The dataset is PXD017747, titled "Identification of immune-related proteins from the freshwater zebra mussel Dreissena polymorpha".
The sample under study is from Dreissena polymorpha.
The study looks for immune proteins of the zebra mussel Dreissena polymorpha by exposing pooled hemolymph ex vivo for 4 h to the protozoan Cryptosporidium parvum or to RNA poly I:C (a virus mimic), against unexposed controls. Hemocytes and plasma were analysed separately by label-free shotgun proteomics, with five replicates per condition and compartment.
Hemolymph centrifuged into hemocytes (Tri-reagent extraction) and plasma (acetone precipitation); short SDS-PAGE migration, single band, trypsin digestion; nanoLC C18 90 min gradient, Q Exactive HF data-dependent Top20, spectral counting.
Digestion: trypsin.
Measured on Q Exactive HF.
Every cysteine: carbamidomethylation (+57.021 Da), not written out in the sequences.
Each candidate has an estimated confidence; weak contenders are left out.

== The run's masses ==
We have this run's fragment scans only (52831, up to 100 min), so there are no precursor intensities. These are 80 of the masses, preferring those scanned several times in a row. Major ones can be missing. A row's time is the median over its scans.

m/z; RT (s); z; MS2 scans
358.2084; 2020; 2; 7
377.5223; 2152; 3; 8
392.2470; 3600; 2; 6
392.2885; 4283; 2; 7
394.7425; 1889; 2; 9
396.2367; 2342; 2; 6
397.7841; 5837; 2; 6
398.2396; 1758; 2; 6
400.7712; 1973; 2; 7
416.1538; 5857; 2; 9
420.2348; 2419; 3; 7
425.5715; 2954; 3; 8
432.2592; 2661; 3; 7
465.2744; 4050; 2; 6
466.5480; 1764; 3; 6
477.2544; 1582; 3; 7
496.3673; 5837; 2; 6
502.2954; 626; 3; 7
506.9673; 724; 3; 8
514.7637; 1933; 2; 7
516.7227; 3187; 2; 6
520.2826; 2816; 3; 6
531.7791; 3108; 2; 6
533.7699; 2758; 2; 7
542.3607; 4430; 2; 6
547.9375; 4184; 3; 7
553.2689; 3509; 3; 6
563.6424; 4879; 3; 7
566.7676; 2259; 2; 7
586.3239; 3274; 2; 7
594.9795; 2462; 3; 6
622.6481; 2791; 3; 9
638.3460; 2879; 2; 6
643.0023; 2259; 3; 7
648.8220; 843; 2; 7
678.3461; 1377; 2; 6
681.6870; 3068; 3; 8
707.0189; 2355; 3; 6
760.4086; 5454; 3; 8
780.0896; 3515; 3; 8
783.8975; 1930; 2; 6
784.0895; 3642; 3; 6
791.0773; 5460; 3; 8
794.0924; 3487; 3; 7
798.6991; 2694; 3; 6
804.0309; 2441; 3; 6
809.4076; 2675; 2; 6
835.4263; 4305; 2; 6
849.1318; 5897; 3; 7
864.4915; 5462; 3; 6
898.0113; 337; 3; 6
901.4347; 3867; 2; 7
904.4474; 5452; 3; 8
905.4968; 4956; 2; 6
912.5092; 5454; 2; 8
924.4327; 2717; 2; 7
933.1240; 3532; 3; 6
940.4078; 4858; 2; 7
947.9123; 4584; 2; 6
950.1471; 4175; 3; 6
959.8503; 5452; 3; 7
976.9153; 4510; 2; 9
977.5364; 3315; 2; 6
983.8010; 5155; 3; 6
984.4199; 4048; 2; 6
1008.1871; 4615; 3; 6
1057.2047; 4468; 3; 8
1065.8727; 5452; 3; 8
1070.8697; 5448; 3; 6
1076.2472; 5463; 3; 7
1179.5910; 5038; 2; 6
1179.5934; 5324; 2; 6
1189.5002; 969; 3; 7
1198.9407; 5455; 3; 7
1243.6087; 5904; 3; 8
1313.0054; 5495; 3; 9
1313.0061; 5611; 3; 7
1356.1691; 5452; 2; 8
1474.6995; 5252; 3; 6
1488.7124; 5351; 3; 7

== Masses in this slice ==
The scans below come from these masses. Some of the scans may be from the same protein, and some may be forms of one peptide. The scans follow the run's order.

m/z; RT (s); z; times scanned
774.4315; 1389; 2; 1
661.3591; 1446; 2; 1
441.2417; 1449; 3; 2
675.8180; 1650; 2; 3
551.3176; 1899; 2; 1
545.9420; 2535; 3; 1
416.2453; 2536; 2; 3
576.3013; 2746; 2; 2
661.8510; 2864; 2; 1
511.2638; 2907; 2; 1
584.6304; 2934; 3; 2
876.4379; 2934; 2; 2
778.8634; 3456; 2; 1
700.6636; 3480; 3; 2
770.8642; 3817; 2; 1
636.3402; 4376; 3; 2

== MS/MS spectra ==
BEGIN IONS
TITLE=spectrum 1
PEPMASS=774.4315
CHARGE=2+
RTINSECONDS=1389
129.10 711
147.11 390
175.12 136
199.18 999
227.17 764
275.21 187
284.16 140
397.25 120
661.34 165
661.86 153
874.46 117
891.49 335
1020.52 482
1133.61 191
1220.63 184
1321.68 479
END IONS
Peak identities:
147.11  y1+ +K
275.21  y2+ +K
891.49  y7+
1020.52  y8+ +E
1133.61  y9+ +I
1220.63  y10+ +S
1321.68  y11+ +T
661.34  y11++
227.17  b2+ +IL
129.10  y1-H2O+
874.46  y7-NH3+
397.25  b4-H2O+
199.18  a2+
First choice: ILTSIETKEEEKK, probability 0.99

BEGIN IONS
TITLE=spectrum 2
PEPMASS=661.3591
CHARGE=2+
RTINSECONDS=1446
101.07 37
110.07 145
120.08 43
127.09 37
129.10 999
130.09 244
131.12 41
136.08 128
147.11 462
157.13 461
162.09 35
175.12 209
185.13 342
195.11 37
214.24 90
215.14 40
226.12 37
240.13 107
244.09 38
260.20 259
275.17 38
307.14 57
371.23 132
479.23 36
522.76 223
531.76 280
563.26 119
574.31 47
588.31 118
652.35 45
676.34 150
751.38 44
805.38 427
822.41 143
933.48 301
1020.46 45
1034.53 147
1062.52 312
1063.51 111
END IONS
Peak identities:
147.11  y1+ +K
260.20  y2+ +L
563.26  b4+
676.34  b5+ +I
805.38  b6+ +E
933.48  b7+ +K
1062.52  b8+ +E
531.76  b8++
588.31  b9++ +L
129.10  y1-H2O+
130.09  y1-NH3+
371.23  y3-H2O+
522.76  b8-H2O++
1034.53  a8+
652.35  precursor-H2O++
244.09  int NE
136.08  immonium Y
First choice: YRNEIEKELK, probability 0.99

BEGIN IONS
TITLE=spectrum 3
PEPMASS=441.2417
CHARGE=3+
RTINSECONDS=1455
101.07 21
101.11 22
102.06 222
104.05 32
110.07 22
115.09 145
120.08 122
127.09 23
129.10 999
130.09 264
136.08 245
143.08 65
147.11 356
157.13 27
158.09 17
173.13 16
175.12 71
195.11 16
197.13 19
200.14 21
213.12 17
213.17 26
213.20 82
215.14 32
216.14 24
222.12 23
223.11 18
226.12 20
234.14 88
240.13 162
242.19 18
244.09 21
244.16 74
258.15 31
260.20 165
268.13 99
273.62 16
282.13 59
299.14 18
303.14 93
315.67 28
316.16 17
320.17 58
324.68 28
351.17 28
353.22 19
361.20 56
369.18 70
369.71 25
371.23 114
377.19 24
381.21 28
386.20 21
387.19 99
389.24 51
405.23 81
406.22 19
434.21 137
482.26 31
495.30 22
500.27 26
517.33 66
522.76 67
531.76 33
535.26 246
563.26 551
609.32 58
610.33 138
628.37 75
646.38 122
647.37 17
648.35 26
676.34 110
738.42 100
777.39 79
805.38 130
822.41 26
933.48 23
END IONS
Same neutral mass as scan 2, in a different charge state and at about the same time. Shared peaks include scan 2's b4+, b5+, b6+, b7+, b8++, y1+ and y2+.
Peak identities:
147.11  y1+ +K
260.20  y2+ +L
389.24  y3+ +E
517.33  y4+ +K
646.38  y5+ +E
320.17  b2+ +YR
434.21  b3+ +N
563.26  b4+ +E
282.13  b4++
676.34  b5+ +I
805.38  b6+ +E
933.48  b7+ +K
531.76  b8++ +E
129.10  y1-H2O+
130.09  y1-NH3+
242.19  y2-H2O+
371.23  y3-H2O+
628.37  y5-H2O+
303.14  b2-NH3+
273.62  b4-NH3++
522.76  b8-H2O++
406.22  a3+
535.26  a4+
648.35  a5+
777.39  a6+
240.13  int EK-H2O
244.09  int NE
258.15  int EK
369.18  int EKE-H2O
387.19  int EKE
500.27  int EIEK
101.11  immonium K
102.06  immonium E
136.08  immonium Y
First choice: YRNEIEKELK, probability 0.99

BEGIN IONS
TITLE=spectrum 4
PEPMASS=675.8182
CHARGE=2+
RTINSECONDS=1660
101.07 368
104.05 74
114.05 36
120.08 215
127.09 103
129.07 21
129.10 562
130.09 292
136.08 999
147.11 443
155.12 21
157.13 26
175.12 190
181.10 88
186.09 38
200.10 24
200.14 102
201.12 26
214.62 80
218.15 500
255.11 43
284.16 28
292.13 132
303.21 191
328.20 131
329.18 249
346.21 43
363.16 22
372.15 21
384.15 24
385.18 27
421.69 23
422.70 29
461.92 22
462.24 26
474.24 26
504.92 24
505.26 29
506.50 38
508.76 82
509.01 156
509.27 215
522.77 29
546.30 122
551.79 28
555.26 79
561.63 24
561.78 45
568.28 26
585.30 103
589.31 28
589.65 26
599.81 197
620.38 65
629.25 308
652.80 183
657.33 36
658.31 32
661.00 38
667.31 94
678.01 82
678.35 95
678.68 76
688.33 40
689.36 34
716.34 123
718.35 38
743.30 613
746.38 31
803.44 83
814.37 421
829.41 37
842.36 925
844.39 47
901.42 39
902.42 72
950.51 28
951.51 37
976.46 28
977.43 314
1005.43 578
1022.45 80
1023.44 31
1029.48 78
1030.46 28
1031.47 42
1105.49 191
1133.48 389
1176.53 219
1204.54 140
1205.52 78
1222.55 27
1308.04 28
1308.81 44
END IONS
Peak identities:
147.11  y1+ +K
218.15  y2+ +A
346.21  y3+ +Q
509.27  y4+ +Y
561.78  y9++
114.05  b1+ +[+42.0106]-A
385.18  b3+ +DR
629.25  b5+ +ED
743.30  b6+ +N
372.15  b6++
842.36  b7+ +V
421.69  b7++
1005.43  b8+ +Y
1133.48  b9+ +Q
129.10  y1-H2O+
130.09  y1-NH3+
200.14  y2-H2O+
201.12  y2-NH3+
328.20  y3-H2O+
329.18  y3-NH3+
814.37  a7+
977.43  a8+
1105.49  a9+
667.31  precursor-NH3++
200.10  int QA
292.13  int YQ
101.07  immonium Q
136.08  immonium Y
First choice: [+42.0106]-ADREDNVYQAK, probability 0.99

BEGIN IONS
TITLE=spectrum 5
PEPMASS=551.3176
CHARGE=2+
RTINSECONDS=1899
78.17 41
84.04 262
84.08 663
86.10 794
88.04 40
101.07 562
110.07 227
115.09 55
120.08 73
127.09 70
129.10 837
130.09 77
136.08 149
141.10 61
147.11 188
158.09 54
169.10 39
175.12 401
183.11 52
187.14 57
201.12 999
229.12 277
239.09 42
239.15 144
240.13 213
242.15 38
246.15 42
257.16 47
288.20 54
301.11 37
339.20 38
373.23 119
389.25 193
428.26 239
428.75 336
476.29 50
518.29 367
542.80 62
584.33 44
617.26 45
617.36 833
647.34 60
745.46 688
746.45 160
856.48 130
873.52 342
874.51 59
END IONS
Peak identities:
175.12  y1+ +R
288.20  y2+ +I
389.25  y3+ +T
518.29  y4+ +E
617.36  y5+ +V
745.46  y6+ +K
373.23  y6++
873.52  y7+ +Q
229.12  b2+ +DL
584.33  b5+ +QKV
158.09  y1-NH3+
856.48  y7-NH3+
428.26  y7-H2O++
428.75  y7-NH3++
88.04  a1+
201.12  a2+
542.80  precursor-NH3++
242.15  int LQ
257.16  int QK
84.04  immonium E-H2O
84.08  immonium K-NH3
86.10  immonium L/I
101.07  immonium Q
First choice: DLQKVETIR, probability 0.99

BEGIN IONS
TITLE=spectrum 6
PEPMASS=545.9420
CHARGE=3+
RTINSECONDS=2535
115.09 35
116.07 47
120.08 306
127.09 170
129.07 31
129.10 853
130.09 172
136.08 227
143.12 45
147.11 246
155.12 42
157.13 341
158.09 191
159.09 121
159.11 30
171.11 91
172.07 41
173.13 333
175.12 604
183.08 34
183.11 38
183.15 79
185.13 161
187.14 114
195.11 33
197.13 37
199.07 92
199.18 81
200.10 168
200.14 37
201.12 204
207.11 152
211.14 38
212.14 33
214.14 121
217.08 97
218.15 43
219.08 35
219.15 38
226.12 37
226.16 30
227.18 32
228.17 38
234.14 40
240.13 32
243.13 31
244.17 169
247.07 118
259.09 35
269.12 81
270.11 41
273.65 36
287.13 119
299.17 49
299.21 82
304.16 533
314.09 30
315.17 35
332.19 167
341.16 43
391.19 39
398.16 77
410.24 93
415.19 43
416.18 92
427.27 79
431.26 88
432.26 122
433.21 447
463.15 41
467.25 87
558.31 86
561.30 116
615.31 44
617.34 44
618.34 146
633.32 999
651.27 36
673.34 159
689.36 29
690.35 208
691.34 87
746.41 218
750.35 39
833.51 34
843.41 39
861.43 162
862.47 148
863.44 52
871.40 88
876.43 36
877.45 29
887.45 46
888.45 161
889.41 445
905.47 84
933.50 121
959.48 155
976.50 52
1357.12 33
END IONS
Peak identities:
175.12  y1+ +R
304.16  y2+ +E
433.21  y3+ +E
273.65  y4++ +I
633.32  y5+ +S
746.41  y6+ +L
861.43  y7+ +D
228.17  b2+ +KV
299.21  b3+ +A
427.27  b4+ +Q
214.14  b4++
558.31  b5+ +M
673.34  b6+ +D
889.41  b8+ +TD
158.09  y1-NH3+
287.13  y2-NH3+
415.19  y3-H2O+
416.18  y3-NH3+
615.31  y5-H2O+
843.41  y7-H2O+
211.14  b2-NH3+
410.24  b4-NH3+
871.40  b8-H2O+
299.17  int VAQ
463.15  int MDTD
First choice: KVAQMDTDLSIEER as its M+1 isotope, probability 0.99

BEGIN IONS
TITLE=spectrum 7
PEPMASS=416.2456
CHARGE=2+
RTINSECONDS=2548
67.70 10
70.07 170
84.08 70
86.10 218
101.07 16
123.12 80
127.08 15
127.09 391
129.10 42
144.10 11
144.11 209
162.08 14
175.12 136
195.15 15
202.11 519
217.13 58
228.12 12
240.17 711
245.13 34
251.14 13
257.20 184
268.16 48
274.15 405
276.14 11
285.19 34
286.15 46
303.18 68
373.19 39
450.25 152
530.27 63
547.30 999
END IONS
Peak identities: none
First choice: no reliable match

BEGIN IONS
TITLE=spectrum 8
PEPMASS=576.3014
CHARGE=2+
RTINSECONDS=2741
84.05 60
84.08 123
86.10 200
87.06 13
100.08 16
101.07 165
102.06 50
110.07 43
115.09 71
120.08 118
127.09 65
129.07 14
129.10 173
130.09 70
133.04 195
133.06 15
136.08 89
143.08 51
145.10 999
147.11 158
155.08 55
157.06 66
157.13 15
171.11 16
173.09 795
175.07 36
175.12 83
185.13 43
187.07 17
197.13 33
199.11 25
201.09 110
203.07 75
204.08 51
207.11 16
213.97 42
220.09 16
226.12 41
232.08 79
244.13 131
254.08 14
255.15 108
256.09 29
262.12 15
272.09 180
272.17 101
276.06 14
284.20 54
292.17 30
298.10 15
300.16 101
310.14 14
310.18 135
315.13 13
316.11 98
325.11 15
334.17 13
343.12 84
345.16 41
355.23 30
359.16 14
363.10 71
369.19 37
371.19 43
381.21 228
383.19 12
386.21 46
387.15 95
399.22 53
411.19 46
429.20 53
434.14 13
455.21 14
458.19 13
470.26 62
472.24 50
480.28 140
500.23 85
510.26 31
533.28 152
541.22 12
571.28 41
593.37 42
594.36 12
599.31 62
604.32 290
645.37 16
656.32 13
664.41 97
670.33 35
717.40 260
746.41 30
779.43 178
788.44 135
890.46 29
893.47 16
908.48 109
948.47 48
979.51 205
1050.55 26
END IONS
Peak identities:
147.11  y1+ +K
310.18  y2+ +Y
381.21  y3+ +A
480.28  y4+ +V
593.37  y5+ +L
664.41  y6+ +A
779.43  y7+ +D
908.48  y8+ +E
979.51  y9+ +A
1050.55  y10+ +A
173.09  b2+ +TA
244.13  b3+ +A
129.10  y1-H2O+
130.09  y1-NH3+
292.17  y2-H2O+
890.46  y8-H2O+
155.08  b2-H2O+
226.12  b3-H2O+
541.22  b6-H2O+
145.10  a2+
115.09  int AA-CO
143.08  int AA
157.13  int AL-CO
171.11  int VA
185.13  int AL
187.07  int DA
201.09  int AE
284.20  int ALV
298.10  int AED-H2O
300.16  int DAL
316.11  int AED
334.17  int VAY
355.23  int ALVA
387.15  int AAED
399.22  int DALV
429.20  int EDAL
84.05  immonium E-H2O
84.08  immonium K-NH3
86.10  immonium L/I
102.06  immonium E
136.08  immonium Y
First choice: TAAEDALVAYK, probability 0.99
Likely also present: SDCALAFNPR, 2+, precursor 575.77. Ions: y1+ 175.12, b2+ 203.07, y2+ 272.17, b3+ 363.10, y3+ 386.21, b4+ 434.14, y4+ 533.28, y5+ 604.32, y6+ 717.40, y7+ 788.44, y8+ 948.47

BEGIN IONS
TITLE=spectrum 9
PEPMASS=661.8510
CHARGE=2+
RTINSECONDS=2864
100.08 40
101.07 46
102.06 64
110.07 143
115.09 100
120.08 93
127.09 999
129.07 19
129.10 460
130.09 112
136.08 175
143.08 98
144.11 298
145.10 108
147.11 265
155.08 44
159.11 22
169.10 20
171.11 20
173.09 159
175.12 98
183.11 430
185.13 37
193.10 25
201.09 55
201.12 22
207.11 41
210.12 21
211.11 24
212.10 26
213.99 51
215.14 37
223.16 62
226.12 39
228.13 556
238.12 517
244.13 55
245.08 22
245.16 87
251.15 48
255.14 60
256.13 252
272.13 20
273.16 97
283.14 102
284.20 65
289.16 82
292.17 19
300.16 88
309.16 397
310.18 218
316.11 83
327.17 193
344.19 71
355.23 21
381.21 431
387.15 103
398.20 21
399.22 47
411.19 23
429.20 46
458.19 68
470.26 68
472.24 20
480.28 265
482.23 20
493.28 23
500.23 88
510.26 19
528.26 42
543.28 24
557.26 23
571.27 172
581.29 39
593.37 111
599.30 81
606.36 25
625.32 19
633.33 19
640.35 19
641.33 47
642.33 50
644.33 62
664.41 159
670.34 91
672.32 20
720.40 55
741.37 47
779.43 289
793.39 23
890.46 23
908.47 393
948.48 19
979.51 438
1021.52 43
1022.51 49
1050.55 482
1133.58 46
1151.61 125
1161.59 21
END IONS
Relative to scan 8, this peptide measures about 171.10 Da heavier. Shared peaks include scan 8's y3+, y4+, y5+, y6+, y7+, y8+, y9+ and y10+. Shifted by that mass: scan 8's b2+ to 344.19 (b3+ here).
Peak identities:
147.11  y1+ +K
310.18  y2+ +Y
381.21  y3+ +A
480.28  y4+ +V
593.37  y5+ +L
664.41  y6+ +A
779.43  y7+ +D
908.47  y8+ +E
979.51  y9+ +A
1050.55  y10+ +A
273.16  b2+ +K[+43.0058]T
344.19  b3+ +A
129.10  y1-H2O+
130.09  y1-NH3+
292.17  y2-H2O+
890.46  y8-H2O+
1133.58  y11-H2O+
255.14  b2-H2O+
256.13  b2-NH3+
327.17  b3-NH3+
398.20  b4-NH3+
144.11  a1+
245.16  a2+
226.12  int TAA-H2O
244.13  int TAA
272.13  int AAE
284.20  int ALV
300.16  int DAL
316.11  int AED
355.23  int ALVA
387.15  int AAED
399.22  int DALV
429.20  int EDAL
102.06  immonium E
136.08  immonium Y
First choice: K[+43.0058]TAAEDALVAYK, probability 0.90

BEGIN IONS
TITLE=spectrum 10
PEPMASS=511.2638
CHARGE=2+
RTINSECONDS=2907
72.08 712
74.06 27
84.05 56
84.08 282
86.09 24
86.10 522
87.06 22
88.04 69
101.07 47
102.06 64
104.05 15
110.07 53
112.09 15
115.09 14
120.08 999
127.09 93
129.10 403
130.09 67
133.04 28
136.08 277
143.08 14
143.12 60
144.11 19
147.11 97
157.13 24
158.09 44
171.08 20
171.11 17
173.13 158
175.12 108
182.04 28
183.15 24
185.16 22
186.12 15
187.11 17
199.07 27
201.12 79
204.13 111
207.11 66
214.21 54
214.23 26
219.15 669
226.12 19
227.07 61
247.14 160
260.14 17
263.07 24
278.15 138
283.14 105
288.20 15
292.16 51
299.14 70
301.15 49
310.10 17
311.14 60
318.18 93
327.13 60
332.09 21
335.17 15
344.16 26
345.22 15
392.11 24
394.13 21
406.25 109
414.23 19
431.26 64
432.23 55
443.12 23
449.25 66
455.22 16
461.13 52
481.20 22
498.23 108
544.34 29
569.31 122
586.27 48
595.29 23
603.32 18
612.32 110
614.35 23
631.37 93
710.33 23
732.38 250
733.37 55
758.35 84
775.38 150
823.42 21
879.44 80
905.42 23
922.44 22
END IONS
Peak identities:
147.11  y1+ +K
278.15  y2+ +M
449.25  y3+ +K[+43.0058]
612.32  y4+ +Y
775.38  y5+ +Y
922.44  y6+ +F
247.14  b2+ +VF
129.10  y1-H2O+
130.09  y1-NH3+
260.14  y2-H2O+
432.23  y3-NH3+
595.29  y4-NH3+
758.35  y5-NH3+
905.42  y6-NH3+
219.15  a2+
283.14  int FY-CO
299.14  int YY-CO
311.14  int FY
327.13  int YY
335.17  int YK[+43.0058]
498.23  int YYK[+43.0058]
72.08  immonium V
84.08  immonium K-NH3
104.05  immonium M
120.08  immonium F
136.08  immonium Y
First choice: VFYYK[+43.0058]MK, probability 0.90

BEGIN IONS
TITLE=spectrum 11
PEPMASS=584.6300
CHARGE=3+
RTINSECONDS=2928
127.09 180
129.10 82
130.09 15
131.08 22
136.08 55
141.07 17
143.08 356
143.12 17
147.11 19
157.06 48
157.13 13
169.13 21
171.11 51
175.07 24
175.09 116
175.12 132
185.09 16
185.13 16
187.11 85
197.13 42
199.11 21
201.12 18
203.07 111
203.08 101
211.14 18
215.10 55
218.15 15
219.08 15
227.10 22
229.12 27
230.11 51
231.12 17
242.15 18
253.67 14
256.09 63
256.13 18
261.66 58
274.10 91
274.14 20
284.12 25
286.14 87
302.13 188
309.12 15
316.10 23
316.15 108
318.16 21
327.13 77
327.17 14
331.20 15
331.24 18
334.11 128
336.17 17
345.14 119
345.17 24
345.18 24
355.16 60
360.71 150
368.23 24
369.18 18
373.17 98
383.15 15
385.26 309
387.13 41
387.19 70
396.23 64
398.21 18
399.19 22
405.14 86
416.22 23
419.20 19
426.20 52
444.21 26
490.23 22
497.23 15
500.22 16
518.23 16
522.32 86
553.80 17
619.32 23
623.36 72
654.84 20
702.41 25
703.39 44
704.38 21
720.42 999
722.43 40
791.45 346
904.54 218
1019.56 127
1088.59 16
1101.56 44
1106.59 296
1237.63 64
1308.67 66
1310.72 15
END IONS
Peak identities:
175.12  y1+ +R
385.26  y3+ +PI
522.32  y4+ +H
261.66  y4++
623.36  y5+ +T
720.42  y6+ +P
360.71  y6++
791.45  y7+ +A
396.23  y7++
904.54  y8+ +L
1019.56  y9+ +D
1106.59  y10+ +S
553.80  y10++
1237.63  y11+ +M
619.32  y11++
1308.67  y12+ +A
654.84  y12++
704.38  y13++ +V
143.08  b2+ +AA
230.11  b3+ +S
345.14  b4+ +D
444.21  b5+ +V
368.23  y3-NH3+
702.41  y6-H2O+
703.39  y6-NH3+
1088.59  y10-H2O+
327.13  b4-H2O+
426.20  b5-H2O+
497.23  b6-H2O+
416.22  a5+
143.12  int VA-CO
157.13  int LA-CO
171.11  int VA
175.09  int AM-CO
185.13  int LA
187.11  int DV-CO
199.11  int PT
201.12  int DL-CO
203.07  int SD
203.08  int AM
211.14  int PI
215.10  int DV
219.08  int MS
229.12  int DL
256.09  int ASD-H2O
274.10  int ASD
284.12  int SDV-H2O
286.14  int DVA
302.13  int SDV
316.15  int SDL
318.16  int PTH-H2O
334.11  int MSD
336.17  int PTH
373.17  int ASDV
387.19  int SDLA
405.14  int AMSD
First choice: AASDVAMSDLAPTHPIR, probability 0.99

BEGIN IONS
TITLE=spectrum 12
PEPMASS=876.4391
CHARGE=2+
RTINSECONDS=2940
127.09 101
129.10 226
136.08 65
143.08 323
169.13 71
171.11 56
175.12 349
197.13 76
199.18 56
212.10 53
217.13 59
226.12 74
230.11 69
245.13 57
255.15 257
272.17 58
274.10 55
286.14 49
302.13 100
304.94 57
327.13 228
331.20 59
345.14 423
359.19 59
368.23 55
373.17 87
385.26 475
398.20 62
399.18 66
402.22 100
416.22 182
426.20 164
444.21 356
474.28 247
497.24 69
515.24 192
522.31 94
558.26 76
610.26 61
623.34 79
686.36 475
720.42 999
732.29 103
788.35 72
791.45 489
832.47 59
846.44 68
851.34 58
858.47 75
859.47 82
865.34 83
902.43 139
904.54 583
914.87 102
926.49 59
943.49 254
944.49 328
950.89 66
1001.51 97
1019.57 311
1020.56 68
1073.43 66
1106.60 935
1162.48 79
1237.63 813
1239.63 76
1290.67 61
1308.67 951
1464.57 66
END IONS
Same neutral mass as scan 11, in a different charge state and at about the same time. The peaks in common include scan 11's y4+, y6+, y7+, y8+, y9+, y10+, y11+ and y12+.
Peak identities:
175.12  y1+ +R
385.26  y3+ +PI
522.31  y4+ +H
720.42  y6+ +PT
791.45  y7+ +A
904.54  y8+ +L
1019.57  y9+ +D
1106.60  y10+ +S
1237.63  y11+ +M
1308.67  y12+ +A
143.08  b2+ +AA
230.11  b3+ +S
345.14  b4+ +D
444.21  b5+ +V
515.24  b6+ +A
368.23  y3-NH3+
1290.67  y12-H2O+
212.10  b3-H2O+
327.13  b4-H2O+
426.20  b5-H2O+
497.24  b6-H2O+
171.11  int VA
274.10  int ASD
286.14  int DVA
302.13  int SDV
373.17  int ASDV
First choice: AASDVAMSDLAPTHPIR, probability 0.99

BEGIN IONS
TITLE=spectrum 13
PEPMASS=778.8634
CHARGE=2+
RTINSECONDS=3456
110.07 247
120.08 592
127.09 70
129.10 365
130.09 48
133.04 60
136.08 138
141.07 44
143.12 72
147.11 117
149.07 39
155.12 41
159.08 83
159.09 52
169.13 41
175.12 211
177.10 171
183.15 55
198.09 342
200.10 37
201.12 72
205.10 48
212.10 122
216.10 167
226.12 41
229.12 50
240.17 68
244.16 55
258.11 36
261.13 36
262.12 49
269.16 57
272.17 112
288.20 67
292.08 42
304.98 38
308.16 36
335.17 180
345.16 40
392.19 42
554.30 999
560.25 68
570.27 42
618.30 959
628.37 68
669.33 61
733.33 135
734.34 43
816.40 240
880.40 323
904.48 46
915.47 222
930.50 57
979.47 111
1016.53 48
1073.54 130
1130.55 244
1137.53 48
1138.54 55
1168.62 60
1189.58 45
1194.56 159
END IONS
Peak identities:
175.12  y1+ +R
618.30  y5+
733.33  y6+ +D
880.40  y7+ +F
979.47  y8+ +V
1137.53  y10+ +GT
1194.56  y11+ +G
159.08  b2+ +AS
216.10  b3+ +G
554.30  y5-CH4SO+
669.33  y6-CH4SO+
816.40  y7-CH4SO+
915.47  y8-CH4SO+
1073.54  y10-CH4SO+
1130.55  y11-CH4SO+
734.34  y14-H2O++
141.07  b2-H2O+
198.09  b3-H2O+
345.16  b4-H2O+
560.25  b7-H2O+
262.12  int GFG
120.08  immonium F
1138.54  y10+ M+1
First choice: ASGFGGTVFDPAM[+15.9949]QR, probability 0.99

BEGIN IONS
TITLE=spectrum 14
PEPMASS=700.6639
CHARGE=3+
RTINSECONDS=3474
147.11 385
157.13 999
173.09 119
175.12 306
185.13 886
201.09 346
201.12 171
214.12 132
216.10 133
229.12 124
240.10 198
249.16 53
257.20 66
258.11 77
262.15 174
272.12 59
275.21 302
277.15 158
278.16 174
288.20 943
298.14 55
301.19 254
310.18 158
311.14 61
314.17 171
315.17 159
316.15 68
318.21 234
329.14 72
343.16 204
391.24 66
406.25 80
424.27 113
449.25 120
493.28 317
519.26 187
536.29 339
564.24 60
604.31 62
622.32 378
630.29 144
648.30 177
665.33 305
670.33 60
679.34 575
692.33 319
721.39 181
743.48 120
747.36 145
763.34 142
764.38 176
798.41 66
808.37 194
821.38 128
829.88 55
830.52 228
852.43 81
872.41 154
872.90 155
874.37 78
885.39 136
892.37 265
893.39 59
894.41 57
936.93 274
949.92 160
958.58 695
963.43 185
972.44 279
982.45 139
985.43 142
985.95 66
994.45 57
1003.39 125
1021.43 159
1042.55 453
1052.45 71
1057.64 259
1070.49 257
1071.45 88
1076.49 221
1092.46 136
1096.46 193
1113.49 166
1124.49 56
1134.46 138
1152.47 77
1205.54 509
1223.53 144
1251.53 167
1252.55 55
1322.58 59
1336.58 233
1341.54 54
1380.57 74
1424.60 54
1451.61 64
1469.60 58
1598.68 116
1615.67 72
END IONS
Peak identities:
147.11  y1+ +K
318.21  y2+ +K[+43.0058]
449.25  y3+ +M
536.29  y4+ +S
665.33  y5+ +E
829.88  y13++
185.13  b2+ +LA
314.17  b3+ +E
798.41  b7+
1076.49  b9+ +YD
1205.54  b10+ +E
1336.58  b11+ +M
301.19  y2-NH3+
519.26  y4-NH3+
648.30  y5-NH3+
747.36  y6-NH3+
885.39  y14-NH3++
949.92  y15-NH3++
985.43  y16-NH3++
157.13  a2+
298.14  int VES-H2O
311.14  int AEQ-H2O
316.15  int VES
329.14  int AEQ
564.24  int ERYD
First choice: LAEQAERYDEMVESMK[+43.0058]K, probability 0.70

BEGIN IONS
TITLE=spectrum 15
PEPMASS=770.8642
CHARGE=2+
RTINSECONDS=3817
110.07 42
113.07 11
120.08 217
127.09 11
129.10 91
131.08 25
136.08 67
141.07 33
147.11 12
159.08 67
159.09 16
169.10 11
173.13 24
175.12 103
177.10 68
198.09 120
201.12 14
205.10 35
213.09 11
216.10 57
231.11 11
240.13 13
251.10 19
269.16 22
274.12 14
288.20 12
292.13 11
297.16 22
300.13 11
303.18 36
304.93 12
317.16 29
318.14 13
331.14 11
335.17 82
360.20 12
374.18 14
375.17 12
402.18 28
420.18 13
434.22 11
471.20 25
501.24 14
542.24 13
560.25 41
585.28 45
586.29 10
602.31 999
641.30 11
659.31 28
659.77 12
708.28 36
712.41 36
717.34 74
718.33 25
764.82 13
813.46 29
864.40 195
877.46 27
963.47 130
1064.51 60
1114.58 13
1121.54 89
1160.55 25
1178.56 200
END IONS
Relative to scan 13, this peptide measures about 16.00 Da lighter. Recurring here: scan 13's b2+, b3+ and y1+. Shifted by that mass: scan 13's y5+ to 602.31, y6+ to 717.34, y7+ to 864.40, y8+ to 963.47, y10+ to 1121.54.
Peak identities:
175.12  y1+ +R
303.18  y2+ +Q
434.22  y3+ +M
602.31  y5+ +PA
717.34  y6+ +D
864.40  y7+ +F
963.47  y8+ +V
1064.51  y9+ +T
1121.54  y10+ +G
1178.56  y11+ +G
159.08  b2+ +AS
216.10  b3+ +G
420.18  b5+ +FG
585.28  y5-NH3+
1160.55  y11-H2O+
141.07  b2-H2O+
198.09  b3-H2O+
402.18  b5-H2O+
560.25  b7-H2O+
659.31  b8-H2O+
131.08  a2+
169.10  int PA
173.13  int TV-CO
177.10  int GF-CO
201.12  int TV
205.10  int GF
213.09  int DP
274.12  int SGF-H2O
292.13  int SGF
120.08  immonium F
First choice: ASGFGGTVFDPAMQR, probability 0.99

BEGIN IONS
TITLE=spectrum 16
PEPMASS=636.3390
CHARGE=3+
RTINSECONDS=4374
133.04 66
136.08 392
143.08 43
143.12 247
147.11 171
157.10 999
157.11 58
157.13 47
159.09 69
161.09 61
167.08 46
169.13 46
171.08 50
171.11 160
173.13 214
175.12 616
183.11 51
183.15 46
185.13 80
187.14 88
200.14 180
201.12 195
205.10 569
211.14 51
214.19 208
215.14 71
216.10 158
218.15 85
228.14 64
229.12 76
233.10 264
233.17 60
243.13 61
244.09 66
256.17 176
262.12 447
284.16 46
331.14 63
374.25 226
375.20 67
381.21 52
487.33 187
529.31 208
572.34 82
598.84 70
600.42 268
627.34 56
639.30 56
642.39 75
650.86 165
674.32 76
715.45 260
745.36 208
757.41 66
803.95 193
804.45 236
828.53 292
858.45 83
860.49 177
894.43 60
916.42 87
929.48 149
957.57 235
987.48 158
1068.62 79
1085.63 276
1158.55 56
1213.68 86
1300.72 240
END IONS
Peak identities:
175.12  y1+ +R
374.25  y3+ +AK
487.33  y4+ +I
600.42  y5+ +I
715.45  y6+ +D
828.53  y7+ +L
957.57  y8+ +E
1085.63  y9+ +Q
1213.68  y10+ +Q
1300.72  y11+ +S
650.86  y11++
233.10  b2+ +TM
157.11  y1-H2O+
598.84  y10-NH3++
205.10  a2+
375.20  int FNL
First choice: TMFNLSQQELDIIAKR, probability 0.99

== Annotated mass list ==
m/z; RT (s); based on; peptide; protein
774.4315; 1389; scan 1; ILTSIETKEEEKK; 14-3-3 protein epsilon (A0A9D4NB14)
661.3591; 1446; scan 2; YRNEIEKELK; 14-3-3 protein epsilon (A0A9D4NB14)
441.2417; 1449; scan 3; YRNEIEKELK; 14-3-3 protein epsilon (A0A9D4NB14)
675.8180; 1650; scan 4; [+42.0106]-ADREDNVYQAK; 14-3-3 protein epsilon (A0A9D4NB14)
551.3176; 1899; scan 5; DLQKVETIR; 14-3-3 protein epsilon (A0A9D4NB14)
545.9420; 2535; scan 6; KVAQMDTDLSIEER as its M+1 isotope; 14-3-3 protein epsilon (A0A9D4NB14)
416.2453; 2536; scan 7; no label; -
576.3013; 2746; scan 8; TAAEDALVAYK; 14-3-3 protein epsilon (A0A9D4NB14)
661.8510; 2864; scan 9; K[+43.0058]TAAEDALVAYK; 14-3-3 protein epsilon (A0A9D4NB14)
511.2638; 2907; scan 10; VFYYK[+43.0058]MK; 14-3-3 protein epsilon (A0A9D4NB14)
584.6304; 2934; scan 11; AASDVAMSDLAPTHPIR; 14-3-3 protein epsilon (A0A9D4NB14)
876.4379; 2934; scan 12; AASDVAMSDLAPTHPIR; 14-3-3 protein epsilon (A0A9D4NB14)
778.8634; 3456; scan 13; ASGFGGTVFDPAM[+15.9949]QR; NADH dehydrogenase [ubiquinone] 1 beta subcomplex subunit 4 (A0A9D4HU37)
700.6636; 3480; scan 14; LAEQAERYDEMVESMK[+43.0058]K (uncertain); 14-3-3 protein epsilon (A0A9D4NB14), if the peptide is right
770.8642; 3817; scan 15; ASGFGGTVFDPAMQR; NADH dehydrogenase [ubiquinone] 1 beta subcomplex subunit 4 (A0A9D4HU37)
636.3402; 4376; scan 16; TMFNLSQQELDIIAKR; NADH dehydrogenase [ubiquinone] 1 beta subcomplex subunit 4 (A0A9D4HU37)

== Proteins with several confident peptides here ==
- Scans 1, 2, 3, 4, 5, 6, 8, 9, 10, 11 and 12: 9 peptides of 14-3-3 protein epsilon (DPMN_015430, A0A9D4NB14). These scans cover residues 2-12, 29-42, 62-83, 85-94, 119-125 and 142-170 of its 233 residues. Scan 14 may belong here too.
- Scans 13, 15 and 16: 2 peptides of NADH dehydrogenase [ubiquinone] 1 beta subcomplex subunit 4 (DPMN_055450, A0A9D4HU37). These scans cover residues 12-27 and 46-60 of its 124 residues.